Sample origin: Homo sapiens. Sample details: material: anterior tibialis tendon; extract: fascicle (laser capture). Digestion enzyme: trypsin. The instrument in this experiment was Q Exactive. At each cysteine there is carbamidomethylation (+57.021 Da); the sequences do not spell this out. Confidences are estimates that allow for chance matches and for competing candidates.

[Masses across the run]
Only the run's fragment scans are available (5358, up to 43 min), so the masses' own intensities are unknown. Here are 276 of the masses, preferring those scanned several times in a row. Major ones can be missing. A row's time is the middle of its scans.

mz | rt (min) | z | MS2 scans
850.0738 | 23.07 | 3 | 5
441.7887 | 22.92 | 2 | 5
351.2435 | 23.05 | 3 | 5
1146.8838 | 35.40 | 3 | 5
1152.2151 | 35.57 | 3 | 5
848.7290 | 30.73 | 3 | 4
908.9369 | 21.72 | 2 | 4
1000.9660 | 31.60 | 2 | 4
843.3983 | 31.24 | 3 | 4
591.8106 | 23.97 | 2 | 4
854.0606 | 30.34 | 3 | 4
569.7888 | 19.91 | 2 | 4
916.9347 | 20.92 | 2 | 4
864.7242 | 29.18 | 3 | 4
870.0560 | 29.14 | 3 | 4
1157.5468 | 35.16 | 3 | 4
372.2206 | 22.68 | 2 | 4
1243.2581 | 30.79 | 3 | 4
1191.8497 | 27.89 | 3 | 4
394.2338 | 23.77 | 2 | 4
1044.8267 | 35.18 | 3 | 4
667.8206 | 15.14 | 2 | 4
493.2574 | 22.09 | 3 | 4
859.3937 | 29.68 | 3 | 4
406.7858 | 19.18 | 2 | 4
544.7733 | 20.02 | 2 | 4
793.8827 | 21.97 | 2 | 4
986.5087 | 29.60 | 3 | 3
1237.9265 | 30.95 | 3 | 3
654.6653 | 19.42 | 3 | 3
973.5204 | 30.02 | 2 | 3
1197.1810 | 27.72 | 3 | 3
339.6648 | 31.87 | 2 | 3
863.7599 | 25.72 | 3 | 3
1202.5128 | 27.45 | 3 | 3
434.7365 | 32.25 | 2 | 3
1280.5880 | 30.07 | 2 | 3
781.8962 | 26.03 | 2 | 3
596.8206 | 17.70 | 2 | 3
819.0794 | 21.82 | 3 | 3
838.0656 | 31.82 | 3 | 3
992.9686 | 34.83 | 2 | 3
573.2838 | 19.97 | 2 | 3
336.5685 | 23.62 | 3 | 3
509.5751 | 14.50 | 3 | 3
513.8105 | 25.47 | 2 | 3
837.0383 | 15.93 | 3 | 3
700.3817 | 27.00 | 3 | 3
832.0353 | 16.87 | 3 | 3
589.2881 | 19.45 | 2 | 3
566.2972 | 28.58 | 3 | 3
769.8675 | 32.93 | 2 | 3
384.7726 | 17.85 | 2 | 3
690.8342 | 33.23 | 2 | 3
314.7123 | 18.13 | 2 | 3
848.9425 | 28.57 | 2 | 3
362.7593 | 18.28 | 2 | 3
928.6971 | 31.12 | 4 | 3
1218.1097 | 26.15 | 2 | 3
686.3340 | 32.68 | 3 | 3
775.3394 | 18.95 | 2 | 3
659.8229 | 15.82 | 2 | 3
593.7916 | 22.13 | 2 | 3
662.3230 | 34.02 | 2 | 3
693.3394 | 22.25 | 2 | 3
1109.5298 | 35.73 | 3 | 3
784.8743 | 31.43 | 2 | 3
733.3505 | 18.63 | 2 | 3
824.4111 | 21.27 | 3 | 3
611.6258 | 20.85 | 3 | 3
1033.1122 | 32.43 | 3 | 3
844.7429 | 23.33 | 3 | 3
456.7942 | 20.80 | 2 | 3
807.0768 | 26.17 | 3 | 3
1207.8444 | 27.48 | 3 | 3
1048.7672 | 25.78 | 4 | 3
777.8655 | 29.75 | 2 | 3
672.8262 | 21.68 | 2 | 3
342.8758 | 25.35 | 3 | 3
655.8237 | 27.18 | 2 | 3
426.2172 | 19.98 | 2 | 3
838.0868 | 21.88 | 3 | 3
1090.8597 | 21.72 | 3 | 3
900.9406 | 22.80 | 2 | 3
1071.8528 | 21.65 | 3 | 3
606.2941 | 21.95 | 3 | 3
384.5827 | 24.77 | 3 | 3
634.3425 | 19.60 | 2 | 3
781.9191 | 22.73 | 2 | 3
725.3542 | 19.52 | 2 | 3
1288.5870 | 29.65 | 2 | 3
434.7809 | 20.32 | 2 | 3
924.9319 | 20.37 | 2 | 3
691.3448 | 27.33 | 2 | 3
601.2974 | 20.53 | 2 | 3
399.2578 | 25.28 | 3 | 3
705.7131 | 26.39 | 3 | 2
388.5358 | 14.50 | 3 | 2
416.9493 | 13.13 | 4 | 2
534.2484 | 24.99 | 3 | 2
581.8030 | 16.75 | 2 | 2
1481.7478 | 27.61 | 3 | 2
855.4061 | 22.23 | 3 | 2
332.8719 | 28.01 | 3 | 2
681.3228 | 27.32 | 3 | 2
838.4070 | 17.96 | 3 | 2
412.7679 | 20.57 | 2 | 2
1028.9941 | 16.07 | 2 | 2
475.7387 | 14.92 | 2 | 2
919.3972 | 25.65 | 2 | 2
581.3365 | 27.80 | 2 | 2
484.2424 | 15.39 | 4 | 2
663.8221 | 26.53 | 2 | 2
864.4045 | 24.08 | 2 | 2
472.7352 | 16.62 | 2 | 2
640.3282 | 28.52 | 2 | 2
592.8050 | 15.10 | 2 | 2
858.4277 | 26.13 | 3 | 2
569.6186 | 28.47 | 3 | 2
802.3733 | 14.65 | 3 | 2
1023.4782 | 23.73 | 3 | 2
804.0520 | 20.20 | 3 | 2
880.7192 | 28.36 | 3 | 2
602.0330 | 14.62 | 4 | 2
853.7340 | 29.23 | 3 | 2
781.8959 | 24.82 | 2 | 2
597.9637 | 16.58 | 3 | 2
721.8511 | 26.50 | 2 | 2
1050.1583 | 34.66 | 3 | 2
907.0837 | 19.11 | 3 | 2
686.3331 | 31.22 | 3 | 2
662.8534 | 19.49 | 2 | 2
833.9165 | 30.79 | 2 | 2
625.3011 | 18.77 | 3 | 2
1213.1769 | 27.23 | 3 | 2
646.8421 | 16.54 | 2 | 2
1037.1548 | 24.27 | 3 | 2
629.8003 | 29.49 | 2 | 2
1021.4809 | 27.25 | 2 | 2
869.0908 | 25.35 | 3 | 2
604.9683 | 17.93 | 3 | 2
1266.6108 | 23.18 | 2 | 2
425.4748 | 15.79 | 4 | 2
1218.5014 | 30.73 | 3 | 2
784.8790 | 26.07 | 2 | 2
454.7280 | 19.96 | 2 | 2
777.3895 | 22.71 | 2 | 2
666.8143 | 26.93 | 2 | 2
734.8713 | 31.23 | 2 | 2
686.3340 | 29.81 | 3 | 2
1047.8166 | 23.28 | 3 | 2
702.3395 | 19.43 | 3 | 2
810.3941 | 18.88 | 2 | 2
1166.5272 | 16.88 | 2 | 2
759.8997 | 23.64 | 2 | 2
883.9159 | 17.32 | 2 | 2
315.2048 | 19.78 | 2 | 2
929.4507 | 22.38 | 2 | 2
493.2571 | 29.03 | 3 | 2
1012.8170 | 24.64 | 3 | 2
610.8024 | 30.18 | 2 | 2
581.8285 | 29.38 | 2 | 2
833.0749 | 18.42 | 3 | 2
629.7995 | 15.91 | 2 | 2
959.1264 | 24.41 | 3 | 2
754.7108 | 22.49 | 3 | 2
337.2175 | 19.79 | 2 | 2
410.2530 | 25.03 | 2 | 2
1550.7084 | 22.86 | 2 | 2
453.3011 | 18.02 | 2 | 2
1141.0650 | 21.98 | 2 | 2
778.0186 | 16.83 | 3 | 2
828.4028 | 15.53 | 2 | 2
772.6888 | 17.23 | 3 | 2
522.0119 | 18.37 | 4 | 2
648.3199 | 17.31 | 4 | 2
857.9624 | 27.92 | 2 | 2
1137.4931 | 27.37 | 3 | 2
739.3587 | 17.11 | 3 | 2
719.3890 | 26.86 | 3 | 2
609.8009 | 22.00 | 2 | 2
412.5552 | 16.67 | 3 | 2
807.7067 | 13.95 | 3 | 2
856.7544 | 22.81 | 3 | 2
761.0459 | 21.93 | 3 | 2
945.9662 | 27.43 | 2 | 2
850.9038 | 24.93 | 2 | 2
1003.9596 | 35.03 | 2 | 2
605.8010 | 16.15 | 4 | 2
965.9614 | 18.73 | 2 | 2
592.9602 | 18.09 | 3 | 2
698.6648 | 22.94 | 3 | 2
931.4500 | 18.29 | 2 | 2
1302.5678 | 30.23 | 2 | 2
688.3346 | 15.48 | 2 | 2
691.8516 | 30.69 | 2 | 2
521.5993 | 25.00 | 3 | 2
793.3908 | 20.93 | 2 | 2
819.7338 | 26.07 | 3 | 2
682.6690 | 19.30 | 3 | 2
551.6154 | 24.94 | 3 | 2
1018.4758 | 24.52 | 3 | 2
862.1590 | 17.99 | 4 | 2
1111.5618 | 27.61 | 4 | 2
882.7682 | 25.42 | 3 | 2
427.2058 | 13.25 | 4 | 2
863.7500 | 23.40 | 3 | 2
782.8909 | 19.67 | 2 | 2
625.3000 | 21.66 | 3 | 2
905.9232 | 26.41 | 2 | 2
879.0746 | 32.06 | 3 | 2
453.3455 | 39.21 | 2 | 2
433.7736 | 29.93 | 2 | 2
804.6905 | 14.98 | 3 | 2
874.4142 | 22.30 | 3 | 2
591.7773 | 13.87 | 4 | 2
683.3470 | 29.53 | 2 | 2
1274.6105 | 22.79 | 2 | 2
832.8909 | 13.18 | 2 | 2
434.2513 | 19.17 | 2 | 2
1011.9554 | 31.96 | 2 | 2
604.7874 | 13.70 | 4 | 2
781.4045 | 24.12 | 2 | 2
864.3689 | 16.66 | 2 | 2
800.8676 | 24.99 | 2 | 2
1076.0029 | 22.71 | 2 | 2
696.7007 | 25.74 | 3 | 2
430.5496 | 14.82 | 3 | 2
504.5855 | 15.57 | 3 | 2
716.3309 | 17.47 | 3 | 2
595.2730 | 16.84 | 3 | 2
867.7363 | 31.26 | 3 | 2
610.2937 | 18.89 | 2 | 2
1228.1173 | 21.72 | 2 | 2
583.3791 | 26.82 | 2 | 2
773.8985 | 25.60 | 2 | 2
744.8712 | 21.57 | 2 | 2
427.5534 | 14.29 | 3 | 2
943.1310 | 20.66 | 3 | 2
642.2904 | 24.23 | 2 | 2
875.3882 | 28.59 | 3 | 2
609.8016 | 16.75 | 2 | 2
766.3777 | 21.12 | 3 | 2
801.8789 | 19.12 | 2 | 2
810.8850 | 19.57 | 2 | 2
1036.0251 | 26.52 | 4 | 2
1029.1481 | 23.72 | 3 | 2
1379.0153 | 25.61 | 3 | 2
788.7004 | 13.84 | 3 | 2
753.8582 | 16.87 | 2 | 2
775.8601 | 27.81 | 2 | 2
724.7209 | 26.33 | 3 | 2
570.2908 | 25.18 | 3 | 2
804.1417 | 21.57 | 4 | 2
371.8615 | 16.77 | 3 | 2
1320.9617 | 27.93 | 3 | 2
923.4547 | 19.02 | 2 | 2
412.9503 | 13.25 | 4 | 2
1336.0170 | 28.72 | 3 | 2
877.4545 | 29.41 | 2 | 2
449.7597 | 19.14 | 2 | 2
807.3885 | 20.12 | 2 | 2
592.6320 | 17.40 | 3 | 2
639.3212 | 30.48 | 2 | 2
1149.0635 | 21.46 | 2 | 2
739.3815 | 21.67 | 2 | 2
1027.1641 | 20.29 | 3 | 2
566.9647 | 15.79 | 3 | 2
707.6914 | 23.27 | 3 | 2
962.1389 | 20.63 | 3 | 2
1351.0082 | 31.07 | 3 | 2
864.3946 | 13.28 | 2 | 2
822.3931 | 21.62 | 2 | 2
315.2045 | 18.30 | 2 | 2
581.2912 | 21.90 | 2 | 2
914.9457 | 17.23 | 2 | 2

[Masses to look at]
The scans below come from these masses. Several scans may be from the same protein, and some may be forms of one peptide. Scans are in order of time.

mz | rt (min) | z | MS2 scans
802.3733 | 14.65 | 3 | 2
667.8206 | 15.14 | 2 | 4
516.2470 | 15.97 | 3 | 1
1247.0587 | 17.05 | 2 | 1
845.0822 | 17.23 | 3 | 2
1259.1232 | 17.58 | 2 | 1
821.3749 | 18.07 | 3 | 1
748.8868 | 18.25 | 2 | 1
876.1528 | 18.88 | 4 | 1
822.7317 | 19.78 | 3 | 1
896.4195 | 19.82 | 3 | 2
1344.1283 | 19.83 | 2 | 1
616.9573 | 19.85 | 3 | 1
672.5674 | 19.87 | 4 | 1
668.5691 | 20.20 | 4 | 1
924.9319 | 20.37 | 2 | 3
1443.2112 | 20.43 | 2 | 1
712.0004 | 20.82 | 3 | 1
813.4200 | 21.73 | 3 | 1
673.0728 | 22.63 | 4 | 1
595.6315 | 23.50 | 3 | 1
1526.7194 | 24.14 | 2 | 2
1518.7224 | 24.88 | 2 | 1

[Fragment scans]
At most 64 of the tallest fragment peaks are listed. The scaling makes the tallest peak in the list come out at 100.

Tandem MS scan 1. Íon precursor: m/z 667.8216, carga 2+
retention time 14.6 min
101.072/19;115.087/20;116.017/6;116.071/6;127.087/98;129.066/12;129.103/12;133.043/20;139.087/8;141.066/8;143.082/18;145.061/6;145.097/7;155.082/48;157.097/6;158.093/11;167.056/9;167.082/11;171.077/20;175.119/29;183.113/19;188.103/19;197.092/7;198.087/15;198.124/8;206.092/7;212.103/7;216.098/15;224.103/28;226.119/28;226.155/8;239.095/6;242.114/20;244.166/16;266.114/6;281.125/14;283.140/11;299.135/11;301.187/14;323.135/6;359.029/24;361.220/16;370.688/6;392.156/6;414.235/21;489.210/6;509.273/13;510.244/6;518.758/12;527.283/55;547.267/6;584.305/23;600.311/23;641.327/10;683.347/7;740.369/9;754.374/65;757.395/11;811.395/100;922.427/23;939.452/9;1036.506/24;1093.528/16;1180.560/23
Interpreted peaks: y2 at 244.166 | y3 at 301.187 | y4 at 414.235 | y5 at 527.283 | y6 at 584.305 | y7 at 641.327 | y8 at 754.374 | y9 at 811.395 | y10 at 939.452 | y11 at 1036.506 | y11^2 at 518.758 | y12 at 1093.528 | y12^2 at 547.267 | y13 at 1180.560 | b2 at 155.082 | b3 at 242.114 | b4 at 299.135 | y1-18 at 129.103 | y2-18 at 226.155 | y10-17 at 922.427 | y11-17^2 at 510.244 | b3-18 at 224.103 | b4-18 at 281.125 | a2 at 127.087 | int GP[+15.9949]-28 at 143.082 | int SG at 145.061 | int GP[+15.9949] at 171.077 | int PQ-28 at 198.124 | int PQ at 226.119 | int GPQ at 283.140 | immonium Q at 101.072
Ranking:
* GPSGPQGP[+15.9949]GGP[+15.9949]P[+15.9949]GPK 90%
Protein: Collagen alpha-1(I) chain (COL1A1, P02452)

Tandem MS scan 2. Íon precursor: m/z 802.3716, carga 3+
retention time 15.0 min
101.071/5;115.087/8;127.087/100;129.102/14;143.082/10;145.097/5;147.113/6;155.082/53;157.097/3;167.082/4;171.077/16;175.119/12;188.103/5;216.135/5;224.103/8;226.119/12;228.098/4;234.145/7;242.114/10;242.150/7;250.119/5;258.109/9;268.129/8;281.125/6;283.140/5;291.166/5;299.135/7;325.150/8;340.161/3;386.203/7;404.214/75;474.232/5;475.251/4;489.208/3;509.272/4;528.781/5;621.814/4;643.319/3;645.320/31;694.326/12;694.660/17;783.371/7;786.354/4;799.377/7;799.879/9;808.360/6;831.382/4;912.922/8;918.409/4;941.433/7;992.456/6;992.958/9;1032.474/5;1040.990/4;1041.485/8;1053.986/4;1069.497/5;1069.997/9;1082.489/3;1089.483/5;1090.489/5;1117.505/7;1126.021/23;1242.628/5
Interpreted peaks: y1 at 147.113 | y2 at 234.145 | y3 at 291.166 | y4 at 404.214 | y5 at 475.251 | y7 at 645.320 | y9 at 831.382 | y10 at 918.409 | y12 at 1089.483 | y17^2 at 799.377 | y20^2 at 912.922 | y21^2 at 941.433 | y23^2 at 1053.986 | y25^2 at 1126.021 | b2 at 155.082 | b3 at 242.114 | b4 at 299.135 | b10 at 808.360 | y1-18 at 129.102 | y2-18 at 216.135 | y4-18 at 386.203 | y25-17^2 at 1117.505 | b3-18 at 224.103 | b4-18 at 281.125 | a2 at 127.087 | int GP[+15.9949]-28 at 143.082 | int GP[+15.9949] at 171.077 | int PQ at 226.119 | int GP[+15.9949]G at 228.098 | int P[+15.9949]GS at 258.109 | int P[+15.9949]GP at 268.129 | int GPQ at 283.140 | int GPQG at 340.161 | int P[+15.9949]P[+15.9949]GPK at 509.272 | immonium Q at 101.071 | y17^2 iso1 at 799.879 | y12 iso1 at 1090.489
Ranking:
* GPSGPQGP[+15.9949]GGP[+15.9949]P[+15.9949]GPKGNSGEP[+15.9949]GAP[+15.9949]GSK 35%
* GPSGPQGP[+15.9949]GGPP[+15.9949]GP[+15.9949]KGNSGEP[+15.9949]GAP[+15.9949]GSK 35%
The peaks do not settle the modification site.
Protein: Collagen alpha-1(I) chain (COL1A1, P02452), if the peptide is right

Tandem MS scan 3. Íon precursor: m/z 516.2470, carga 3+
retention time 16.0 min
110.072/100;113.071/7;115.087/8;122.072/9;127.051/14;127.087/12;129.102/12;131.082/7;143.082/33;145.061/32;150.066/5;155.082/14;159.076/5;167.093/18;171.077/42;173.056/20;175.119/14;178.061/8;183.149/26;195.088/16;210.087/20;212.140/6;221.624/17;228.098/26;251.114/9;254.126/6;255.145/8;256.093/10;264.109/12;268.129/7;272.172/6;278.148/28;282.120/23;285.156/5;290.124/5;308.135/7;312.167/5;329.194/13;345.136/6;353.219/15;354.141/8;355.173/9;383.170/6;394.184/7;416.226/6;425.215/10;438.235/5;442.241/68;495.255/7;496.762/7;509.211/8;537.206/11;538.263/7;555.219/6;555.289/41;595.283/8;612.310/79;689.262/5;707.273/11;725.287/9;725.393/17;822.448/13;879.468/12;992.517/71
Interpreted peaks: y1 at 175.119 | y2 at 272.172 | y3 at 329.194 | y4 at 442.241 | y4^2 at 221.624 | y5 at 555.289 | y5^2 at 278.148 | y6 at 612.310 | y7 at 725.393 | y8 at 822.448 | y9 at 879.468 | y10 at 992.517 | y10^2 at 496.762 | b2 at 173.056 | b6 at 555.219 | b8 at 725.287 | y2-17 at 255.145 | y3-17 at 312.167 | y4-17 at 425.215 | y5-17 at 538.263 | y6-17 at 595.283 | b3-18 at 256.093 | b6-18 at 537.206 | b8-18 at 707.273 | b8-18^2 at 354.141 | a2 at 145.061 | int GP-28 at 127.087 | int GT-28 at 131.082 | int P[+15.9949]G-28 at 143.082 | int GP at 155.082 | int GT at 159.076 | int GH-28 at 167.093 | int P[+15.9949]G at 171.077 | int GH at 195.088 | int HP[+15.9949] at 251.114 | int SGH-18 at 264.109 | int P[+15.9949]GP at 268.129 | int SGH at 282.120 | int GHP[+15.9949] at 308.135 | int TSGH at 383.170 | int P[+15.9949]GPIG at 438.235 | immonium H at 110.072
Ranking:
* DGTSGHP[+15.9949]GPIGP[+15.9949]P[+15.9949]GPR 90%
Protein: Collagen alpha-1(III) chain (COL3A1, P02461)

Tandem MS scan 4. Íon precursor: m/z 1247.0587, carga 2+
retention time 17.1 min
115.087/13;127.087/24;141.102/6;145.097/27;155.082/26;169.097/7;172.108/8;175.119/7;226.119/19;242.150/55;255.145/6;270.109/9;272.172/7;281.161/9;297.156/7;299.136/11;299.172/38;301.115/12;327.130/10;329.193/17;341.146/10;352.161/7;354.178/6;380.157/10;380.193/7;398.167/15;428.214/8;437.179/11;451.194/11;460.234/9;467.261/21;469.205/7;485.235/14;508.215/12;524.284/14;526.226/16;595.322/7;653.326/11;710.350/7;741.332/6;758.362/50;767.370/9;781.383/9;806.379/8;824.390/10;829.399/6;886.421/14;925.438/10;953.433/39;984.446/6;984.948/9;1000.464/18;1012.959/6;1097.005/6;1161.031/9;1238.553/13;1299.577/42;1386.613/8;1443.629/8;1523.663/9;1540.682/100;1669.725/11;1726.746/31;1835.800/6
Interpreted peaks: y1 at 175.119 | y2 at 272.172 | y3 at 329.193 | y4 at 460.234 | y7 at 758.362 | y8 at 829.399 | y9 at 886.421 | y10 at 1000.464 | y13 at 1299.577 | y14 at 1386.613 | y15 at 1443.629 | y16 at 1540.682 | y17 at 1669.725 | y18 at 1726.746 | y20^2 at 984.446 | y21^2 at 1012.959 | y23^2 at 1097.005 | y25^2 at 1161.031 | b4 at 301.115 | b5 at 398.167 | b6 at 469.205 | b7 at 526.226 | b9 at 767.370 | b10 at 824.390 | b11 at 953.433 | y2-17 at 255.145 | y7-17 at 741.332 | y16-17 at 1523.663 | b5-18 at 380.157 | b6-18 at 451.194 | b7-18 at 508.215 | b10-18 at 806.379 | a11 at 925.438 | precursor-17^2 at 1238.553 | int GP-28 at 127.087 | int PA-28 at 141.102 | int GP at 155.082 | int PA at 169.097 | int AGP at 226.119 | int P[+15.9949]K at 242.150 | int AGPA at 297.156 | int P[+15.9949]GQ at 299.136 | int GP[+15.9949]K at 299.172 | int DAGP at 341.146 | int P[+15.9949]KGE at 428.214 | int PAGP[+15.9949]K at 467.261 | int PAGP[+15.9949]KG at 524.284 | y20^2 iso1 at 984.948
Ranking:
* GDAGPAGP[+15.9949]KGEPGSP[+15.9949]GENGAP[+15.9949]GQMGPR 75%
Protein: Collagen alpha-1(I) chain (COL1A1, P02452), if the peptide is right

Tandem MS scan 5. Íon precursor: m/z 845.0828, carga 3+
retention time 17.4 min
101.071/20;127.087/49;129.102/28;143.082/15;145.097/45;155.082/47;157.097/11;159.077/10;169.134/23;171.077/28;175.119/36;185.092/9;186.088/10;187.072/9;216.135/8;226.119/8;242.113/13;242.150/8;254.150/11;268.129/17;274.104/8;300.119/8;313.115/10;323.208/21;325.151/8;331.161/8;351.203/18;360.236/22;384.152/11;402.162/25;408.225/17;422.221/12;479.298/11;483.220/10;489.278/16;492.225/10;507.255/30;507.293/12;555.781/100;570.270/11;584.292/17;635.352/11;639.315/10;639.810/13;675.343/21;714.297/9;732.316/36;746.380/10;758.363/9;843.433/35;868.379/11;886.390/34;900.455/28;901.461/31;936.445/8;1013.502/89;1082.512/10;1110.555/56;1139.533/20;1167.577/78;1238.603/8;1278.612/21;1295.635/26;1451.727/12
Interpreted peaks: -
Ranking: no confident match

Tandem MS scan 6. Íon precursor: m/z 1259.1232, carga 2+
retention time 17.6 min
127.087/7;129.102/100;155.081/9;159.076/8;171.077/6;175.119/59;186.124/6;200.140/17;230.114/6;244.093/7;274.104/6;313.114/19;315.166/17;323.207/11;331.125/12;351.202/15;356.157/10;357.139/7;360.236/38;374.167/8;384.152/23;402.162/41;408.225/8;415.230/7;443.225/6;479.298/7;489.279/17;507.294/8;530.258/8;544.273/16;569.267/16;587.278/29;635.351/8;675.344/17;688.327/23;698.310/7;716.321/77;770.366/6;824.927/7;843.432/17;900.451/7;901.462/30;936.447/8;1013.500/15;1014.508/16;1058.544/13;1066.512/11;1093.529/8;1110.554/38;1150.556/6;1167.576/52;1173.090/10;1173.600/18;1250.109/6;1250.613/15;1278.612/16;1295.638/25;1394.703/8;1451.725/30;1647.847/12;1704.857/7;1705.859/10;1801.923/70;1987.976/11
Interpreted peaks: y1 at 175.119 | y3 at 360.236 | y4 at 489.279 | y6 at 675.344 | y8 at 843.432 | y9 at 900.451 | y10 at 1013.500 | y11 at 1110.554 | y12 at 1167.576 | y13 at 1295.638 | y14 at 1394.703 | y15 at 1451.725 | y17 at 1647.847 | y18 at 1704.857 | y19 at 1801.923 | y19^2 at 901.462 | y21 at 1987.976 | y22^2 at 1058.544 | y25^2 at 1173.090 | b3 at 274.104 | b4 at 331.125 | b5 at 402.162 | b6 at 530.258 | b7 at 587.278 | b8 at 716.321 | b12 at 1066.512 | y11-17 at 1093.529 | y12-17 at 1150.556 | y13-17 at 1278.612 | b4-18 at 313.114 | b5-18 at 384.152 | b7-18 at 569.267 | b8-18 at 698.310 | a5 at 374.167 | a8 at 688.327 | precursor-18^2 at 1250.109 | precursor-17^2 at 1250.613 | int PG-28 at 127.087 | int PG at 155.081 | int TG at 159.076 | int P[+15.9949]G at 171.077 | int KG at 186.124 | int AK at 200.140 | int TGA at 230.114 | int KGE at 315.166 | int PGPV at 351.202 | int PGPVG at 408.225 | int PGPVGV at 507.294 | y10 iso1 at 1014.508 | y25^2 iso1 at 1173.600 | y18 iso1 at 1705.859
Ranking:
* GDTGAKGEPGPVGVQGPP[+15.9949]GPAGEEGKR 90%
Protein: Collagen alpha-1(I) chain (COL1A1, P02452)

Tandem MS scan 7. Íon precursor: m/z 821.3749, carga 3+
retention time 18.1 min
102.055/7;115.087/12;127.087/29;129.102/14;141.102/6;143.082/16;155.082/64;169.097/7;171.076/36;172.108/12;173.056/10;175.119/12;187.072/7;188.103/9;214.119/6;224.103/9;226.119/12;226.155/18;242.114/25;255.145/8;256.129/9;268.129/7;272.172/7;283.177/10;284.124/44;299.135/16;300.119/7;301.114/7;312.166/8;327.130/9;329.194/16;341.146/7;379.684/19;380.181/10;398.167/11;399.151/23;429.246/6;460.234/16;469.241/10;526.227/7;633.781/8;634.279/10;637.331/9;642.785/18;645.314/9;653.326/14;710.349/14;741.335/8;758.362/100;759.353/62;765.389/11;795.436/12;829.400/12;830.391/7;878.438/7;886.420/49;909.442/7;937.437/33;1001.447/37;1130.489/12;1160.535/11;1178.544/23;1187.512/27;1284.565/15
Interpreted peaks: y1 at 175.119 | y2 at 272.172 | y3 at 329.194 | y4 at 460.234 | y6 at 645.314 | y7 at 758.362 | y7^2 at 379.684 | y8 at 829.400 | y9 at 886.420 | y10 at 1001.447 | y11 at 1130.489 | y12 at 1187.512 | y13 at 1284.565 | y13^2 at 642.785 | b2 at 173.056 | b4 at 301.114 | b5 at 398.167 | b7 at 526.227 | b11 at 937.437 | b14 at 1178.544 | y2-17 at 255.145 | y3-17 at 312.166 | y7-17 at 741.335 | y13-18^2 at 633.781 | b14-18 at 1160.535 | a11 at 909.442 | int GP-28 at 127.087 | int PA-28 at 141.102 | int P[+15.9949]G-28 at 143.082 | int GP at 155.082 | int PA at 169.097 | int P[+15.9949]G at 171.076 | int DA at 187.072 | int PGS-18 at 224.103 | int AGP at 226.119 | int PK at 226.155 | int PGS at 242.114 | int GPK at 283.177 | int GEP at 284.124 | int P[+15.9949]GQ at 299.135 | int DAGP at 341.146 | int PGEN[+0.9840] at 399.151 | immonium E at 102.055 | y13-18^2 iso1 at 634.279
Ranking:
* GDAGPAGPKGEPGSPGEN[+0.9840]GAP[+15.9949]GQMGPR 99%
Protein: Collagen alpha-1(I) chain (COL1A1, P02452)

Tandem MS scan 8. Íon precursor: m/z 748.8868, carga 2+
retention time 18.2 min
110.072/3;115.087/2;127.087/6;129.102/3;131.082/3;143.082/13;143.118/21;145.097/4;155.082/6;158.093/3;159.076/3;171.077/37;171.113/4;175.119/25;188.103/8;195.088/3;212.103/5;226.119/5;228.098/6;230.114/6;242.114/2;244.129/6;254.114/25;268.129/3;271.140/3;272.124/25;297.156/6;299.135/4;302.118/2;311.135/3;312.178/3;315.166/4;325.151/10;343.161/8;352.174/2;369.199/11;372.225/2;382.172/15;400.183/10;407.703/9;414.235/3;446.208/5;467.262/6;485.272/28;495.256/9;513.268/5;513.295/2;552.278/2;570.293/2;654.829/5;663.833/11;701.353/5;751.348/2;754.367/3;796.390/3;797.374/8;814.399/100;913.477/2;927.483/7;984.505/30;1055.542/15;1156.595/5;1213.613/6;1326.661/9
Interpreted peaks: y1 at 175.119 | y2 at 312.178 | y3 at 369.199 | y6 at 701.353 | y7 at 814.399 | y7^2 at 407.703 | y8 at 927.483 | y9 at 984.505 | y10 at 1055.542 | y11 at 1156.595 | y12 at 1213.613 | y13 at 1326.661 | y13^2 at 663.833 | b2 at 171.113 | b6 at 513.268 | b7 at 570.293 | y1-17 at 158.093 | y3-17 at 352.174 | y7-17 at 797.374 | y13-18^2 at 654.829 | b6-18 at 495.256 | b7-18 at 552.278 | a2 at 143.118 | a6 at 485.272 | int GT-28 at 131.082 | int P[+15.9949]G-28 at 143.082 | int GT at 159.076 | int P[+15.9949]G at 171.077 | int GH at 195.088 | int GTA-18 at 212.103 | int GTA at 230.114 | int P[+15.9949]GT-18 at 254.114 | int P[+15.9949]GT at 272.124 | int P[+15.9949]GTA at 343.161 | int P[+15.9949]GTAG at 400.183 | int P[+15.9949]GM[+15.9949]K at 446.208 | immonium H at 110.072
Ranking:
* GLP[+15.9949]GTAGLP[+15.9949]GM[+15.9949]KGHR 75%
Protein: Collagen alpha-1(I) chain (COL1A1, P02452), if the peptide is right

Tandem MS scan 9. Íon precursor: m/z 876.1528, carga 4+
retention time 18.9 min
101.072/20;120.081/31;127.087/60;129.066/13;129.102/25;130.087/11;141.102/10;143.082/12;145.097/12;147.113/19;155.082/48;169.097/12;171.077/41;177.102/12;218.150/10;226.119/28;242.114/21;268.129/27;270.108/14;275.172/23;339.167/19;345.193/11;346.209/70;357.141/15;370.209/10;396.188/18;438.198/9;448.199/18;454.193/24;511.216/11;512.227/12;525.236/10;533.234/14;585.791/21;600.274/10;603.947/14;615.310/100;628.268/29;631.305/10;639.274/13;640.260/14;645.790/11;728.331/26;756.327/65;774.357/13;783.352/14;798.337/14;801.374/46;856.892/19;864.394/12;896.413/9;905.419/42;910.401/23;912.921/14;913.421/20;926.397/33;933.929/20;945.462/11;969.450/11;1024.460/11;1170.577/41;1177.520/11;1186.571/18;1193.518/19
Interpreted peaks: y1 at 147.113 | y2 at 218.150 | y3 at 275.172 | y4 at 346.209 | y7 at 615.310 | y9 at 801.374 | y13 at 1170.577 | y13^2 at 585.791 | b2 at 129.066 | b3 at 242.114 | b8 at 756.327 | b10 at 926.397 | b11^2 at 512.227 | b13 at 1193.518 | b14^2 at 645.790 | b17^2 at 783.352 | y1-18 at 129.102 | y1-17 at 130.087 | y20-17^2 at 896.413 | a2 at 101.072 | a8 at 728.331 | int GP-28 at 127.087 | int PA-28 at 141.102 | int P[+15.9949]G-28 at 143.082 | int GP at 155.082 | int PA at 169.097 | int P[+15.9949]G at 171.077 | int GPA at 226.119 | int P[+15.9949]GP at 268.129 | int PGD at 270.108 | int P[+15.9949]GPA at 339.167 | int AP[+15.9949]GD at 357.141 | int P[+15.9949]GAK at 370.209 | int P[+15.9949]GPAG at 396.188 | int P[+15.9949]GPP[+15.9949]G at 438.198 | int PP[+15.9949]GAD at 454.193 | int PP[+15.9949]GADG at 511.216 | int P[+15.9949]GDRGE at 628.268 | immonium F at 120.081
Ranking:
* GAP[+15.9949]GDRGEP[+15.9949]GPP[+15.9949]GPAGFAGPP[+15.9949]GADGQP[+15.9949]GAKGEPGDAGAK 30%
Protein: Collagen alpha-1(I) chain (COL1A1, P02452), if the peptide is right

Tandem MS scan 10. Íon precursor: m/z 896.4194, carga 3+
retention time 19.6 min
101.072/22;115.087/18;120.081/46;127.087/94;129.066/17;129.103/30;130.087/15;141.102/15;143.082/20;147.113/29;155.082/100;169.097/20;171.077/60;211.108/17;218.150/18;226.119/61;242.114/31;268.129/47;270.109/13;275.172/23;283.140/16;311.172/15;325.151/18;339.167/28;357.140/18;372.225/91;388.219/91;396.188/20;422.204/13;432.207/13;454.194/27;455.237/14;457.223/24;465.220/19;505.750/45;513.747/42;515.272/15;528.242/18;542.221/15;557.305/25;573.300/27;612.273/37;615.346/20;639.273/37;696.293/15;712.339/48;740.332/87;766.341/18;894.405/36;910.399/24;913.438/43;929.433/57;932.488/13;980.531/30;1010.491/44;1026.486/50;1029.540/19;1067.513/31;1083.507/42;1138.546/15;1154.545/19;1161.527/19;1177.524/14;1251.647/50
Interpreted peaks: y1 at 147.113 | y2 at 218.150 | y3 at 275.172 | y4 at 388.219 | y6 at 573.300 | y10 at 929.433 | y10^2 at 465.220 | y11 at 1026.486 | y11^2 at 513.747 | y12 at 1083.507 | y13 at 1154.545 | b2 at 129.066 | b3 at 226.119 | b4 at 283.140 | b8 at 740.332 | b10 at 894.405 | b13 at 1161.527 | y1-18 at 129.103 | y1-17 at 130.087 | a2 at 101.072 | a8 at 712.339 | int P[+15.9949]GA at 242.114 | int GPP[+15.9949] at 268.129 | int PGD at 270.109 | int GPP[+15.9949]G at 325.151 | int P[+15.9949]GPA at 339.167 | int P[+15.9949]GAD at 357.140 | int P[+15.9949]GPAG at 396.188 | int PGPP[+15.9949]G at 422.204 | int PP[+15.9949]GAD at 454.194 | int P[+15.9949]GADGQ at 542.221 | int PGDRGE at 612.273 | immonium F at 120.081
Ranking:
* GAPGDRGEPGPP[+15.9949]GPAGFAGPP[+15.9949]GADGQP[+15.9949]GAK 35%
* GAPGDRGEP[+15.9949]GPPGPAGFAGPP[+15.9949]GADGQP[+15.9949]GAK 10%
The peaks do not settle the modification site.
Protein: Collagen alpha-1(I) chain (COL1A1, P02452), if the peptide is right

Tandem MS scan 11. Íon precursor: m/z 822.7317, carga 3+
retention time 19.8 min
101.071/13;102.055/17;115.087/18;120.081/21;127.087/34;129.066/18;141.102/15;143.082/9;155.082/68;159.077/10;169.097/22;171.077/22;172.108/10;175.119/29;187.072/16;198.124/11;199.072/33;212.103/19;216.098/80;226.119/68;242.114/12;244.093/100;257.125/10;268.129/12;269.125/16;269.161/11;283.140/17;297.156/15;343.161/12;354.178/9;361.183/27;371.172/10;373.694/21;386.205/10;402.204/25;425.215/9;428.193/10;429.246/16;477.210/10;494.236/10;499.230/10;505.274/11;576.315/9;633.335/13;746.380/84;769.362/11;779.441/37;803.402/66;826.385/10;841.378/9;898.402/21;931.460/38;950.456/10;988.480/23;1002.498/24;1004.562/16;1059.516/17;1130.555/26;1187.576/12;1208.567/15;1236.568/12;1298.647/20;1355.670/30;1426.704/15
Interpreted peaks: -
Ranking: no peptide assigned

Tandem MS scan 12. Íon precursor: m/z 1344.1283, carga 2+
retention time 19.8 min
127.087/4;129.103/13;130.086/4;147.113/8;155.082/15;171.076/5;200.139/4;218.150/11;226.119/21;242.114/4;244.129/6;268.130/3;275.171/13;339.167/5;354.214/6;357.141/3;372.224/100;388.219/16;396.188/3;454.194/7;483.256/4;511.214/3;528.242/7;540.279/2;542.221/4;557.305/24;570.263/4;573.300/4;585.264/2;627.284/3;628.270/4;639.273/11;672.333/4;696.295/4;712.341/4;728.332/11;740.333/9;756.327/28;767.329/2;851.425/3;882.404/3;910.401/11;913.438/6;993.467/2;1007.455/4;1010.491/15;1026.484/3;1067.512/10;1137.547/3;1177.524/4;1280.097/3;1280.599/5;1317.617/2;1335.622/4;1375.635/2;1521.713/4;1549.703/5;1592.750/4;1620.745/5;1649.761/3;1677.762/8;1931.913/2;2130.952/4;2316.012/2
Interpreted peaks: y1 at 147.113 | y2 at 218.150 | y3 at 275.171 | y4 at 372.224 | y6 at 557.305 | y7 at 672.333 | y10 at 913.438 | y11 at 1010.491 | y12 at 1067.512 | y22 at 1931.913 | y25^2 at 1137.547 | y28^2 at 1280.097 | b3 at 242.114 | b6 at 570.263 | b7 at 627.284 | b8 at 756.327 | b10 at 910.401 | b11 at 1007.455 | b13 at 1177.524 | b17 at 1549.703 | b18 at 1620.745 | b19 at 1677.762 | b24 at 2130.952 | b26 at 2316.012 | y1-18 at 129.103 | y1-17 at 130.086 | y2-18 at 200.139 | y4-18 at 354.214 | y5-17 at 483.256 | y6-17 at 540.279 | y11-17 at 993.467 | a8 at 728.332 | a10 at 882.404 | a17 at 1521.713 | a18 at 1592.750 | a19 at 1649.761 | precursor-17^2 at 1335.622 | int PG-28 at 127.087 | int PG at 155.082 | int P[+15.9949]G at 171.076 | int QP at 226.119 | int GPP[+15.9949] at 268.130 | int P[+15.9949]GPA at 339.167 | int AP[+15.9949]GD at 357.141 | int P[+15.9949]GPAG at 396.188 | int PP[+15.9949]GAD at 454.194 | int PP[+15.9949]GADG at 511.214 | int P[+15.9949]GADGQ at 542.221 | int P[+15.9949]GDRGE at 628.270 | y28^2 iso1 at 1280.599
Ranking:
* GAP[+15.9949]GDRGEPGPP[+15.9949]GPAGFAGPP[+15.9949]GADGQPGAK 70%
Protein: Collagen alpha-1(I) chain (COL1A1, P02452), if the peptide is right

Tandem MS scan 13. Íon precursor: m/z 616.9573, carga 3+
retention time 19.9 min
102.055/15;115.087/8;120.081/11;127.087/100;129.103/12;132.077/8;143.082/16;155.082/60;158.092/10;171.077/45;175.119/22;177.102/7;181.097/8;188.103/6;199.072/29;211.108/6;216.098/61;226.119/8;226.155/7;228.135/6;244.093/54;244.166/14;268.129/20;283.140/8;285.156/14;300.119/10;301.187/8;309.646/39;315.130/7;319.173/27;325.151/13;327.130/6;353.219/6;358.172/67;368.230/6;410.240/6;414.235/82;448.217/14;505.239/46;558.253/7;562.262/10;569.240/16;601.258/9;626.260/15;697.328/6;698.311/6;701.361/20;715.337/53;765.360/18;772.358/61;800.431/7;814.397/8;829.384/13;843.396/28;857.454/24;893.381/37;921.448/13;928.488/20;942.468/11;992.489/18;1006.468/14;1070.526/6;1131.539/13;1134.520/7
Interpreted peaks: y1 at 175.119 | y3 at 319.173 | y4 at 448.217 | y5 at 505.239 | y6^2 at 309.646 | y7 at 715.337 | y7^2 at 358.172 | y8 at 772.358 | y9 at 843.396 | b2 at 155.082 | b3 at 268.129 | b4 at 325.151 | b6 at 569.240 | b7 at 626.260 | b10 at 893.381 | b11 at 1006.468 | b13 at 1134.520 | y1-17 at 158.092 | y4-17^2 at 216.098 | y6-17 at 601.258 | y7-18 at 697.328 | y7-17 at 698.311 | b7-64 at 562.262 | b10-64 at 829.384 | b11-64 at 942.468 | b13-64 at 1070.526 | a2 at 127.087 | int P[+15.9949]G-28 at 143.082 | int P[+15.9949]G at 171.077 | int PP[+15.9949] at 211.108 | int AGP at 226.119 | int P[+15.9949]GE at 300.119 | immonium E at 102.055
Ranking:
* GPP[+15.9949]GPM[+15.9949]GPP[+15.9949]GLAGPP[+15.9949]GESGR 30%
* GPP[+15.9949]GP[+15.9949]MGPP[+15.9949]GLAGPP[+15.9949]GESGR 30%
The peaks do not settle the modification site.
Protein: Collagen alpha-1(I) chain (COL1A1, P02452), if the peptide is right

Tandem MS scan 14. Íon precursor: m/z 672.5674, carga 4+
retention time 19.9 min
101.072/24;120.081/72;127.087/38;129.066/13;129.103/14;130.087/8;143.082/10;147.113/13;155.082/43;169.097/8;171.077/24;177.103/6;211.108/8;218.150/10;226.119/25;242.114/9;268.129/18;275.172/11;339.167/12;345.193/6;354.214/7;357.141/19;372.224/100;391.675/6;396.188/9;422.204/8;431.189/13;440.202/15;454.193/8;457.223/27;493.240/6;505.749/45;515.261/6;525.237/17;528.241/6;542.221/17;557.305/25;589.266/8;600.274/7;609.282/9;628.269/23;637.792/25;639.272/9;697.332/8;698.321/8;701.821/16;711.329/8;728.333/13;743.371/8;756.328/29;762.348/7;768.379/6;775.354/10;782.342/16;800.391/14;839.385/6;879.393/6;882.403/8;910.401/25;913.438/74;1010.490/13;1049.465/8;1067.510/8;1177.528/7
Interpreted peaks: y1 at 147.113 | y2 at 218.150 | y3 at 275.172 | y4 at 372.224 | y6 at 557.305 | y8 at 743.371 | y9 at 800.391 | y10 at 913.438 | y10^2 at 457.223 | y11 at 1010.490 | y11^2 at 505.749 | y12 at 1067.510 | b2 at 129.066 | b3 at 242.114 | b8 at 756.328 | b10 at 910.401 | b13 at 1177.528 | b13^2 at 589.266 | b14^2 at 637.792 | b16^2 at 701.821 | b17^2 at 775.354 | b19^2 at 839.385 | y1-18 at 129.103 | y1-17 at 130.087 | y4-18 at 354.214 | b20-17^2 at 879.393 | a2 at 101.072 | a8 at 728.333 | a10 at 882.403 | int PG-28 at 127.087 | int P[+15.9949]G-28 at 143.082 | int PG at 155.082 | int PA at 169.097 | int P[+15.9949]G at 171.077 | int PP[+15.9949] at 211.108 | int QP at 226.119 | int GPP[+15.9949] at 268.129 | int P[+15.9949]GPA at 339.167 | int AP[+15.9949]GD at 357.141 | int P[+15.9949]GPAG at 396.188 | int PGPP[+15.9949]G at 422.204 | int PP[+15.9949]GAD at 454.193 | int PP[+15.9949]GPAG at 493.240 | int P[+15.9949]GADGQ at 542.221 | int P[+15.9949]GDRGE at 628.269 | immonium F at 120.081
Ranking:
* GAP[+15.9949]GDRGEPGPP[+15.9949]GPAGFAGPP[+15.9949]GADGQPGAK 65%
Protein: Collagen alpha-1(I) chain (COL1A1, P02452), if the peptide is right

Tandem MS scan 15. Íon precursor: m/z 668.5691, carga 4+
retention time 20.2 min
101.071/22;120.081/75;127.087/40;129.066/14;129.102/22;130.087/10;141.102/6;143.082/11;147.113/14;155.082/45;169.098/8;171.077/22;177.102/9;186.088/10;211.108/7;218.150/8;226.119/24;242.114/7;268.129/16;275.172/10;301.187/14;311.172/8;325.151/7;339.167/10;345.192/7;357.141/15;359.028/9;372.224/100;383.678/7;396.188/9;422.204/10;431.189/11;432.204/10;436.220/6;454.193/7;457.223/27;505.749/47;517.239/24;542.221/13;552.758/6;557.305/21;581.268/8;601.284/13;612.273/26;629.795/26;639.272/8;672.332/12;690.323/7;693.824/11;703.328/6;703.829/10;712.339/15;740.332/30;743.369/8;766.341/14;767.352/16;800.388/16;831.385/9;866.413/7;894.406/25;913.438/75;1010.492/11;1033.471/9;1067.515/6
Interpreted peaks: y1 at 147.113 | y2 at 218.150 | y3 at 275.172 | y4 at 372.224 | y6 at 557.305 | y7 at 672.332 | y8 at 743.369 | y9 at 800.388 | y10 at 913.438 | y10^2 at 457.223 | y11 at 1010.492 | y11^2 at 505.749 | y12 at 1067.515 | b2 at 129.066 | b3 at 226.119 | b8 at 740.332 | b10 at 894.406 | b12^2 at 552.758 | b13^2 at 581.268 | b14^2 at 629.795 | b16^2 at 693.824 | b17^2 at 767.352 | b19^2 at 831.385 | y1-18 at 129.102 | y1-17 at 130.087 | a2 at 101.071 | a8 at 712.339 | a10 at 866.413 | int PG-28 at 127.087 | int AP-28 at 141.102 | int P[+15.9949]G-28 at 143.082 | int PG at 155.082 | int AP at 169.098 | int P[+15.9949]G at 171.077 | int GQ at 186.088 | int PP[+15.9949] at 211.108 | int P[+15.9949]GA at 242.114 | int GPP[+15.9949] at 268.129 | int GPP[+15.9949]G at 325.151 | int P[+15.9949]GPA at 339.167 | int P[+15.9949]GAD at 357.141 | int P[+15.9949]GPAG at 396.188 | int PGPP[+15.9949]G at 422.204 | int PP[+15.9949]GPA at 436.220 | int PP[+15.9949]GAD at 454.193 | int P[+15.9949]GADGQ at 542.221 | int PGDRGE at 612.273 | immonium F at 120.081
Ranking:
* GAPGDRGEPGPP[+15.9949]GPAGFAGPP[+15.9949]GADGQPGAK 65%
Protein: Collagen alpha-1(I) chain (COL1A1, P02452), if the peptide is right

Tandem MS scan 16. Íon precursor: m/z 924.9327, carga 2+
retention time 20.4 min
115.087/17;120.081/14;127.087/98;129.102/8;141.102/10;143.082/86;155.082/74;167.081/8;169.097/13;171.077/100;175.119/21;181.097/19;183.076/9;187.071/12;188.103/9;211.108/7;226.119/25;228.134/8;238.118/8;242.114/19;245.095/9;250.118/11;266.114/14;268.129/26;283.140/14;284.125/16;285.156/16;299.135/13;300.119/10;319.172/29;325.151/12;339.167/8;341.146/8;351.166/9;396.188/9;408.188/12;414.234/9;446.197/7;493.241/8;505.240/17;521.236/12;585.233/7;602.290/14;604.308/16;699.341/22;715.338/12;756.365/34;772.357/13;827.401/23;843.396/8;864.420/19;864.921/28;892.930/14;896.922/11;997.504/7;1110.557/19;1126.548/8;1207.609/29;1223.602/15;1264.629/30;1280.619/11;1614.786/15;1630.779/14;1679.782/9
Interpreted peaks: y1 at 175.119 | y3 at 319.172 | y5 at 505.240 | y6 at 602.290 | y7 at 699.341 | y8 at 756.365 | y9 at 827.401 | y11 at 997.504 | y12 at 1110.557 | y13 at 1207.609 | y13^2 at 604.308 | y14 at 1264.629 | b2 at 155.082 | b3 at 268.129 | b4 at 325.151 | b6 at 585.233 | y18-64 at 1630.779 | b3-18 at 250.118 | b6-64 at 521.236 | b15-64 at 1280.619 | a2 at 127.087 | precursor-64^2 at 892.930 | int P[+15.9949]G-28 at 143.082 | int P[+15.9949]G at 171.077 | int GE at 187.071 | int PP[+15.9949] at 211.108 | int AGP at 226.119 | int P[+15.9949]GP[+15.9949] at 284.125
Ranking:
* GPP[+15.9949]GP[+15.9949]M[+15.9949]GPP[+15.9949]GLAGPPGESGR 35%
* GP[+15.9949]P[+15.9949]GPM[+15.9949]GPP[+15.9949]GLAGPPGESGR 20%
* GP[+15.9949]P[+15.9949]GP[+15.9949]MGPP[+15.9949]GLAGPPGESGR 10%
The peaks do not settle the modification site.
Protein: Collagen alpha-1(I) chain (COL1A1, P02452), if the peptide is right

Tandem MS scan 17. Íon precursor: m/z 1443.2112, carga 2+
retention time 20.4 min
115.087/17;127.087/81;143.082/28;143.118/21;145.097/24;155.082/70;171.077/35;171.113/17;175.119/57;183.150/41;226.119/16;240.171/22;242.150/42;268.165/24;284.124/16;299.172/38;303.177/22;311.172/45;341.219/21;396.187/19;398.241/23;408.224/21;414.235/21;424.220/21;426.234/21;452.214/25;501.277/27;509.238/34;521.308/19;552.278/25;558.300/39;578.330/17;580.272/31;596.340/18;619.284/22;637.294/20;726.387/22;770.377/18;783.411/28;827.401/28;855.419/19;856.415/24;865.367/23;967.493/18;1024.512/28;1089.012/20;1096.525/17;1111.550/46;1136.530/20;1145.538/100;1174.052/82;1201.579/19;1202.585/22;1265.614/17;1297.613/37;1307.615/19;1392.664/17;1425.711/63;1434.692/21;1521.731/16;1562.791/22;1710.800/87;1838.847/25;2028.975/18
Interpreted peaks: y1 at 175.119 | y3 at 303.177 | y5 at 501.277 | y6 at 558.300 | y8 at 726.387 | y9 at 783.411 | y11 at 967.493 | y12 at 1024.512 | y13 at 1111.550 | y15 at 1297.613 | y16 at 1425.711 | y19 at 1710.800 | y21 at 1838.847 | y25^2 at 1089.012 | y26^2 at 1145.538 | y27^2 at 1174.052 | y30^2 at 1307.615 | b2 at 171.113 | b5 at 426.234 | b7 at 596.340 | y26-18^2 at 1136.530 | b4-18 at 311.172 | b5-18 at 408.224 | b6-18 at 521.308 | b7-18 at 578.330 | a2 at 143.118 | a5 at 398.241 | precursor-17^2 at 1434.692 | int GP-28 at 127.087 | int GP[+15.9949]-28 at 143.082 | int GP at 155.082 | int GP[+15.9949] at 171.077 | int GPA at 226.119 | int GPI at 268.165 | int GP[+15.9949]P[+15.9949] at 284.124 | int P[+15.9949]GPAG at 396.187 | int PAGPT at 424.220 | int P[+15.9949]P[+15.9949]GPA at 452.214 | int P[+15.9949]P[+15.9949]GPAG at 509.238
Ranking:
* GLTGPIGP[+15.9949]P[+15.9949]GPAGAP[+15.9949]GDKGESGPSGPAGPTGAR 60%
* GLTGPIGPP[+15.9949]GP[+15.9949]AGAP[+15.9949]GDKGESGPSGPAGPTGAR 10%
The peaks do not settle the modification site.
Protein: Collagen alpha-1(I) chain (COL1A1, P02452), if the peptide is right

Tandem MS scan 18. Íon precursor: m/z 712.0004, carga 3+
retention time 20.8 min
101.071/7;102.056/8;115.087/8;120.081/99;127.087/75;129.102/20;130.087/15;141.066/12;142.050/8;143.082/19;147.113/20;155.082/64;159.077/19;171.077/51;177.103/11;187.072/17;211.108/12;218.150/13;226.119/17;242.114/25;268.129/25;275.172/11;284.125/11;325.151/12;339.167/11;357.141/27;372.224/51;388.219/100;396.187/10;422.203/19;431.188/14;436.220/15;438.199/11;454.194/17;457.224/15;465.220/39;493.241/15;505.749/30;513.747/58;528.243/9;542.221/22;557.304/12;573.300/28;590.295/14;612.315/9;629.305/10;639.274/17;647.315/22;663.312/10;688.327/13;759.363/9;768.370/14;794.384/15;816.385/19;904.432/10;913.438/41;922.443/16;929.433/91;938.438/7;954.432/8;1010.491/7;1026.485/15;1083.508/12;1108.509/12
Interpreted peaks: y1 at 147.113 | y2 at 218.150 | y3 at 275.172 | y4 at 388.219 | y6 at 573.300 | y7 at 688.327 | y8 at 759.363 | y9 at 816.385 | y10 at 929.433 | y10^2 at 465.220 | y11 at 1026.485 | y11^2 at 513.747 | y12 at 1083.508 | b2 at 187.072 | b4 at 357.141 | b5 at 454.194 | b13 at 1108.509 | y1-18 at 129.102 | y1-17 at 130.087 | a2 at 159.077 | int GP-28 at 127.087 | int P[+15.9949]G-28 at 143.082 | int GP at 155.082 | int P[+15.9949]G at 171.077 | int PP[+15.9949] at 211.108 | int GPA at 226.119 | int QP[+15.9949] at 242.114 | int P[+15.9949]GP at 268.129 | int GPP[+15.9949]G at 325.151 | int AGPP[+15.9949] at 339.167 | int P[+15.9949]GPPG at 422.203 | int P[+15.9949]GADGQ at 542.221 | immonium Q at 101.071 | immonium E at 102.056 | immonium F at 120.081
Ranking:
* GEP[+15.9949]GPPGPAGFAGPP[+15.9949]GADGQP[+15.9949]GAK 50%
* GEPGPP[+15.9949]GPAGFAGPP[+15.9949]GADGQP[+15.9949]GAK 15%
The peaks do not settle the modification site.
Protein: Collagen alpha-1(I) chain (COL1A1, P02452), if the peptide is right

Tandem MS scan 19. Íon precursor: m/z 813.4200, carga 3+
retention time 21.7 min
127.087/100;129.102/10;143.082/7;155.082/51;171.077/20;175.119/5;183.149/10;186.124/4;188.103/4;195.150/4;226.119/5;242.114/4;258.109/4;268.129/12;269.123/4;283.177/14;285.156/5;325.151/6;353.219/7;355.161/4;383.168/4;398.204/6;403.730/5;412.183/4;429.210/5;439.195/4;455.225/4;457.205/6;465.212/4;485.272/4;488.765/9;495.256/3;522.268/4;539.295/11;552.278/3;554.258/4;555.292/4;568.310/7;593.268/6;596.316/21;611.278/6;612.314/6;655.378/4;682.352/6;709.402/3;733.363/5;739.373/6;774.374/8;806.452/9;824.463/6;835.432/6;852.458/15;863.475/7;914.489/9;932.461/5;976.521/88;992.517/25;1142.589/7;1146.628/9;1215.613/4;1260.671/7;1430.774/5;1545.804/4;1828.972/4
Interpreted peaks: y1 at 175.119 | y5 at 539.295 | y6 at 596.316 | y7 at 709.402 | y8 at 806.452 | y8^2 at 403.730 | y9 at 863.475 | y10 at 976.521 | y10^2 at 488.765 | y12 at 1146.628 | y13 at 1260.671 | y15 at 1430.774 | y16 at 1545.804 | y19^2 at 914.489 | y25^2 at 1142.589 | b2 at 155.082 | b3 at 268.129 | b4 at 325.151 | b5 at 412.183 | b8 at 611.278 | y5-17 at 522.268 | b6-18 at 465.212 | b8-18 at 593.268 | a2 at 127.087 | int P[+15.9949]G-28 at 143.082 | int P[+15.9949]G at 171.077 | int GK at 186.124 | int GAP at 226.119 | int P[+15.9949]GS at 258.109 | int PGK at 283.177 | int GLN at 285.156 | int PP[+15.9949]GS at 355.161 | int PGKD at 398.204 | int PGKDG at 455.225 | int P[+15.9949]GSAGA at 457.205 | int PGKDGL at 568.310
Ranking:
* GPP[+15.9949]GSAGAPGKDGLNGLP[+15.9949]GPIGPP[+15.9949]GPR 65%
Protein: Collagen alpha-1(I) chain (COL1A1, P02452), if the peptide is right

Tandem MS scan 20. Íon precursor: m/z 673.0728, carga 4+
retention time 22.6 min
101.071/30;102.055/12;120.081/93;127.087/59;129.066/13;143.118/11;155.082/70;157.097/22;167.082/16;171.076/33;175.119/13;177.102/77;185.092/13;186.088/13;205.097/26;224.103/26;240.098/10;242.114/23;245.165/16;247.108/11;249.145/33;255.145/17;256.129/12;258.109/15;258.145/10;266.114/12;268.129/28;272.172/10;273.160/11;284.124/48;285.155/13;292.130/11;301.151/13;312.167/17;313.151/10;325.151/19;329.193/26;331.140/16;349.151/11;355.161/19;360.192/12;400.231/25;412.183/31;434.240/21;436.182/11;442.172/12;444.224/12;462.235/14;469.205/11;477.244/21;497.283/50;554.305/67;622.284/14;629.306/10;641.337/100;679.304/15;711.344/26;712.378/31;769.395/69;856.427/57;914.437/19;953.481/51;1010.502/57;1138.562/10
Interpreted peaks: y1 at 175.119 | y2 at 272.172 | y3 at 329.193 | y4 at 400.231 | y5 at 497.283 | y5^2 at 249.145 | y6 at 554.305 | y7 at 641.337 | y8 at 712.378 | y9 at 769.395 | y10 at 856.427 | y11 at 953.481 | y11^2 at 477.244 | y12 at 1010.502 | y13 at 1138.562 | y16^2 at 711.344 | b2 at 205.097 | b3 at 292.130 | b4 at 349.151 | b5 at 462.235 | b10 at 914.437 | y2-17 at 255.145 | y3-17 at 312.167 | b4-18 at 331.140 | b5-18 at 444.224 | b7-18 at 629.306 | a2 at 177.102 | a5 at 434.240 | int GP-28 at 127.087 | int GA at 129.066 | int GP at 155.082 | int SP-28 at 157.097 | int SP-18 at 167.082 | int P[+15.9949]G at 171.076 | int SP at 185.092 | int QG at 186.088 | int GSP-18 at 224.103 | int EQ-18 at 240.098 | int GSP at 242.114 | int EQ at 258.109 | int SGL at 258.145 | int PGE-18 at 266.114 | int GPP[+15.9949] at 268.129 | int PGE at 284.124 | int PSGA at 313.151 | int GPP[+15.9949]G at 325.151 | int PP[+15.9949]GS at 355.161 | int PGEQ at 412.183 | int PGEQG at 469.205 | immonium Q at 101.071 | immonium E at 102.055 | immonium F at 120.081
Ranking:
* GFSGLQGPP[+15.9949]GPP[+15.9949]GSPGEQGPSGASGPAGPR 60%
* GFSGLQGPP[+15.9949]GPPGSP[+15.9949]GEQGPSGASGPAGPR 5%
The peaks do not settle the modification site.
Protein: Collagen alpha-1(I) chain (COL1A1, P02452), if the peptide is right

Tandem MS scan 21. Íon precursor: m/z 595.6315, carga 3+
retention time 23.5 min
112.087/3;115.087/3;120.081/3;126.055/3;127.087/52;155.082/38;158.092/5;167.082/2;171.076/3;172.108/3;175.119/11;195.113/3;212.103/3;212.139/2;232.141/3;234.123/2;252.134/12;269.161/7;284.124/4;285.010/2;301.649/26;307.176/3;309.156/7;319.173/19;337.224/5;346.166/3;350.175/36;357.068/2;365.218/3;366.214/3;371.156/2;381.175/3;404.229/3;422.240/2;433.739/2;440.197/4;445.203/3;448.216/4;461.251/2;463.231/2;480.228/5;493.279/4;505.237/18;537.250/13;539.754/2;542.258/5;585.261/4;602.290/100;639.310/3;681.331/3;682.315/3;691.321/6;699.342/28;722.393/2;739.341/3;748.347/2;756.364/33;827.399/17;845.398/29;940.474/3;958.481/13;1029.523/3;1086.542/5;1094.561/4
Interpreted peaks: y1 at 175.119 | y2 at 232.141 | y3 at 319.173 | y4 at 448.216 | y5 at 505.237 | y6 at 602.290 | y6^2 at 301.649 | y7 at 699.342 | y7^2 at 350.175 | y8 at 756.364 | y9 at 827.399 | y12 at 1094.561 | b2 at 155.082 | b3 at 252.134 | b4 at 309.156 | b6 at 537.250 | b8 at 691.321 | b10 at 845.398 | b11 at 958.481 | b12 at 1029.523 | b13 at 1086.542 | y1-17 at 158.092 | y6-17 at 585.261 | y7-18 at 681.331 | y7-17 at 682.315 | y8-17 at 739.341 | b3-18 at 234.123 | a2 at 127.087 | int PP at 195.113 | int PGE at 284.124 | int PPGL at 365.218 | int PGES at 371.156 | int PPGE at 381.175 | int PGPMG at 440.197 | int PPGPM at 480.228 | int PPGLAG at 493.279 | immonium R-17 at 112.087
Ranking:
* GPPGPMGPPGLAGPPGESGR 50%
* GPPGPMGPPGIAGPPGESGR 50%
I/L variants: identical fragment masses.
Protein: Collagen alpha-1(I) chain (COL1A1, P02452)

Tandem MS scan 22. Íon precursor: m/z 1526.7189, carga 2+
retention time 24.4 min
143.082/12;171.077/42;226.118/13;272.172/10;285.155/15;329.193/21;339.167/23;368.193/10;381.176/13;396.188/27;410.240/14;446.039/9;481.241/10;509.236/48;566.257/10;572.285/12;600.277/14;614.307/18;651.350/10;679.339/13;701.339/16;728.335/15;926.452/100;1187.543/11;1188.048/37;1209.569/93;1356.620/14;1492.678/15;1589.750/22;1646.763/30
Interpreted peaks: y2 at 272.172 | y3 at 329.193 | y6 at 614.307 | y7 at 701.339 | y10 at 926.452 | y13 at 1209.569 | y16 at 1492.678 | y17 at 1589.750 | y18 at 1646.763 | y25^2 at 1187.543 | y29^2 at 1356.620 | b8 at 679.339 | a8 at 651.350 | int P[+15.9949]G-28 at 143.082 | int P[+15.9949]G at 171.077 | int PQ at 226.118 | int PP[+15.9949]GA at 339.167 | int P[+15.9949]GPP[+15.9949] at 381.176 | int P[+15.9949]GPQ at 396.188 | int P[+15.9949]GPP[+15.9949]GA at 509.236 | int P[+15.9949]GPQGF at 600.277
Ranking:
* GLP[+15.9949]GPP[+15.9949]GAP[+15.9949]GPQGFQGPPGEPGEPGASGPMGPR 35%
Protein: Collagen alpha-1(I) chain (COL1A1, P02452), if the peptide is right

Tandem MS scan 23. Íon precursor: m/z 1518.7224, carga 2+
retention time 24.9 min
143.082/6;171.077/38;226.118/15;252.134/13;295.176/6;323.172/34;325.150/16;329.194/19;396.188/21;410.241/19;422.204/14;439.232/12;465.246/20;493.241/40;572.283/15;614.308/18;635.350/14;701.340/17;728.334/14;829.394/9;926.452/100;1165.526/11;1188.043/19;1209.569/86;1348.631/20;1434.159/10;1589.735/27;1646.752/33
Interpreted peaks: y3 at 329.194 | y6 at 614.308 | y7 at 701.340 | y9 at 829.394 | y10 at 926.452 | y13 at 1209.569 | y17 at 1589.735 | y18 at 1646.752 | y29^2 at 1348.631 | b4-18 at 323.172 | int P[+15.9949]G-28 at 143.082 | int P[+15.9949]G at 171.077 | int PQ at 226.118 | int PGP at 252.134 | int GPP[+15.9949]G at 325.150 | int P[+15.9949]GAPG at 396.188 | int PP[+15.9949]GAPG at 493.241
Ranking:
* GLP[+15.9949]GPP[+15.9949]GAPGPQGFQGPPGEPGEPGASGPMGPR 15%
* GLP[+15.9949]GPPGAP[+15.9949]GPQGFQGPPGEPGEPGASGPMGPR 15%
The peaks do not settle the modification site.
Protein: Collagen alpha-1(I) chain (COL1A1, P02452), if the peptide is right

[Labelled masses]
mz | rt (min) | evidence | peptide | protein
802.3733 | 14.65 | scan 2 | GPSGPQGP[+15.9949]GGP[+15.9949]P[+15.9949]GPKGNSGEP[+15.9949]GAP[+15.9949]GSK (only a guess) | COL1A1, if the peptide is right
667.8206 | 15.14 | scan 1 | GPSGPQGP[+15.9949]GGP[+15.9949]P[+15.9949]GPK | COL1A1
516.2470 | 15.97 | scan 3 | DGTSGHP[+15.9949]GPIGP[+15.9949]P[+15.9949]GPR | COL3A1
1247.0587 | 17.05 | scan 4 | GDAGPAGP[+15.9949]KGEPGSP[+15.9949]GENGAP[+15.9949]GQMGPR (uncertain) | COL1A1, if the peptide is right
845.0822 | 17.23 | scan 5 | unknown | -
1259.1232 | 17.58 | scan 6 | GDTGAKGEPGPVGVQGPP[+15.9949]GPAGEEGKR | COL1A1
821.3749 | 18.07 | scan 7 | GDAGPAGPKGEPGSPGEN[+0.9840]GAP[+15.9949]GQMGPR | COL1A1
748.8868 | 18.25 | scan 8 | GLP[+15.9949]GTAGLP[+15.9949]GM[+15.9949]KGHR (uncertain) | COL1A1, if the peptide is right
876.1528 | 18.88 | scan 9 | GAP[+15.9949]GDRGEP[+15.9949]GPP[+15.9949]GPAGFAGPP[+15.9949]GADGQP[+15.9949]GAKGEPGDAGAK (only a guess) | COL1A1, if the peptide is right
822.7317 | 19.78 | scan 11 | unknown | -
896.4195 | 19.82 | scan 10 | GAPGDRGEPGPP[+15.9949]GPAGFAGPP[+15.9949]GADGQP[+15.9949]GAK (only a guess) | COL1A1, if the peptide is right
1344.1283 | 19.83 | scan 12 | GAP[+15.9949]GDRGEPGPP[+15.9949]GPAGFAGPP[+15.9949]GADGQPGAK (uncertain) | COL1A1, if the peptide is right
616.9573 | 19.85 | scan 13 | GPP[+15.9949]GPM[+15.9949]GPP[+15.9949]GLAGPP[+15.9949]GESGR (only a guess) | COL1A1, if the peptide is right
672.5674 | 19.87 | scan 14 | GAP[+15.9949]GDRGEPGPP[+15.9949]GPAGFAGPP[+15.9949]GADGQPGAK (uncertain) | COL1A1, if the peptide is right
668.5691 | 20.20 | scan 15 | GAPGDRGEPGPP[+15.9949]GPAGFAGPP[+15.9949]GADGQPGAK (uncertain) | COL1A1, if the peptide is right
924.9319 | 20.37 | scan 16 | GPP[+15.9949]GP[+15.9949]M[+15.9949]GPP[+15.9949]GLAGPPGESGR (only a guess) | COL1A1, if the peptide is right
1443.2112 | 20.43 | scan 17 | GLTGPIGP[+15.9949]P[+15.9949]GPAGAP[+15.9949]GDKGESGPSGPAGPTGAR (uncertain) | COL1A1, if the peptide is right
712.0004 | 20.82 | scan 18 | GEP[+15.9949]GPPGPAGFAGPP[+15.9949]GADGQP[+15.9949]GAK (uncertain) | COL1A1, if the peptide is right
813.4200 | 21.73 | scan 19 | GPP[+15.9949]GSAGAPGKDGLNGLP[+15.9949]GPIGPP[+15.9949]GPR (uncertain) | COL1A1, if the peptide is right
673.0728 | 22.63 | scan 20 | GFSGLQGPP[+15.9949]GPP[+15.9949]GSPGEQGPSGASGPAGPR (uncertain) | COL1A1, if the peptide is right
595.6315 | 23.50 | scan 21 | GPPGPMGPPGLAGPPGESGR (I or L uncertain) | COL1A1
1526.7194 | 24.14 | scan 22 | GLP[+15.9949]GPP[+15.9949]GAP[+15.9949]GPQGFQGPPGEPGEPGASGPMGPR (only a guess) | COL1A1, if the peptide is right
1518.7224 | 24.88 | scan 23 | GLP[+15.9949]GPP[+15.9949]GAPGPQGFQGPPGEPGEPGASGPMGPR (only a guess) | COL1A1, if the peptide is right

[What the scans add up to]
- Scans 1, 6, 7 and 21: 4 peptides of Collagen alpha-1(I) chain (COL1A1, P02452). These scans cover residues 278-304, 416-430, 443-469 and 995-1014 of its 1464 residues. Scans 2, 4, 8, 9, 10, 12, 13, 14, 15, 16, 17, 18, 19, 20, 22 and 23 may belong here too.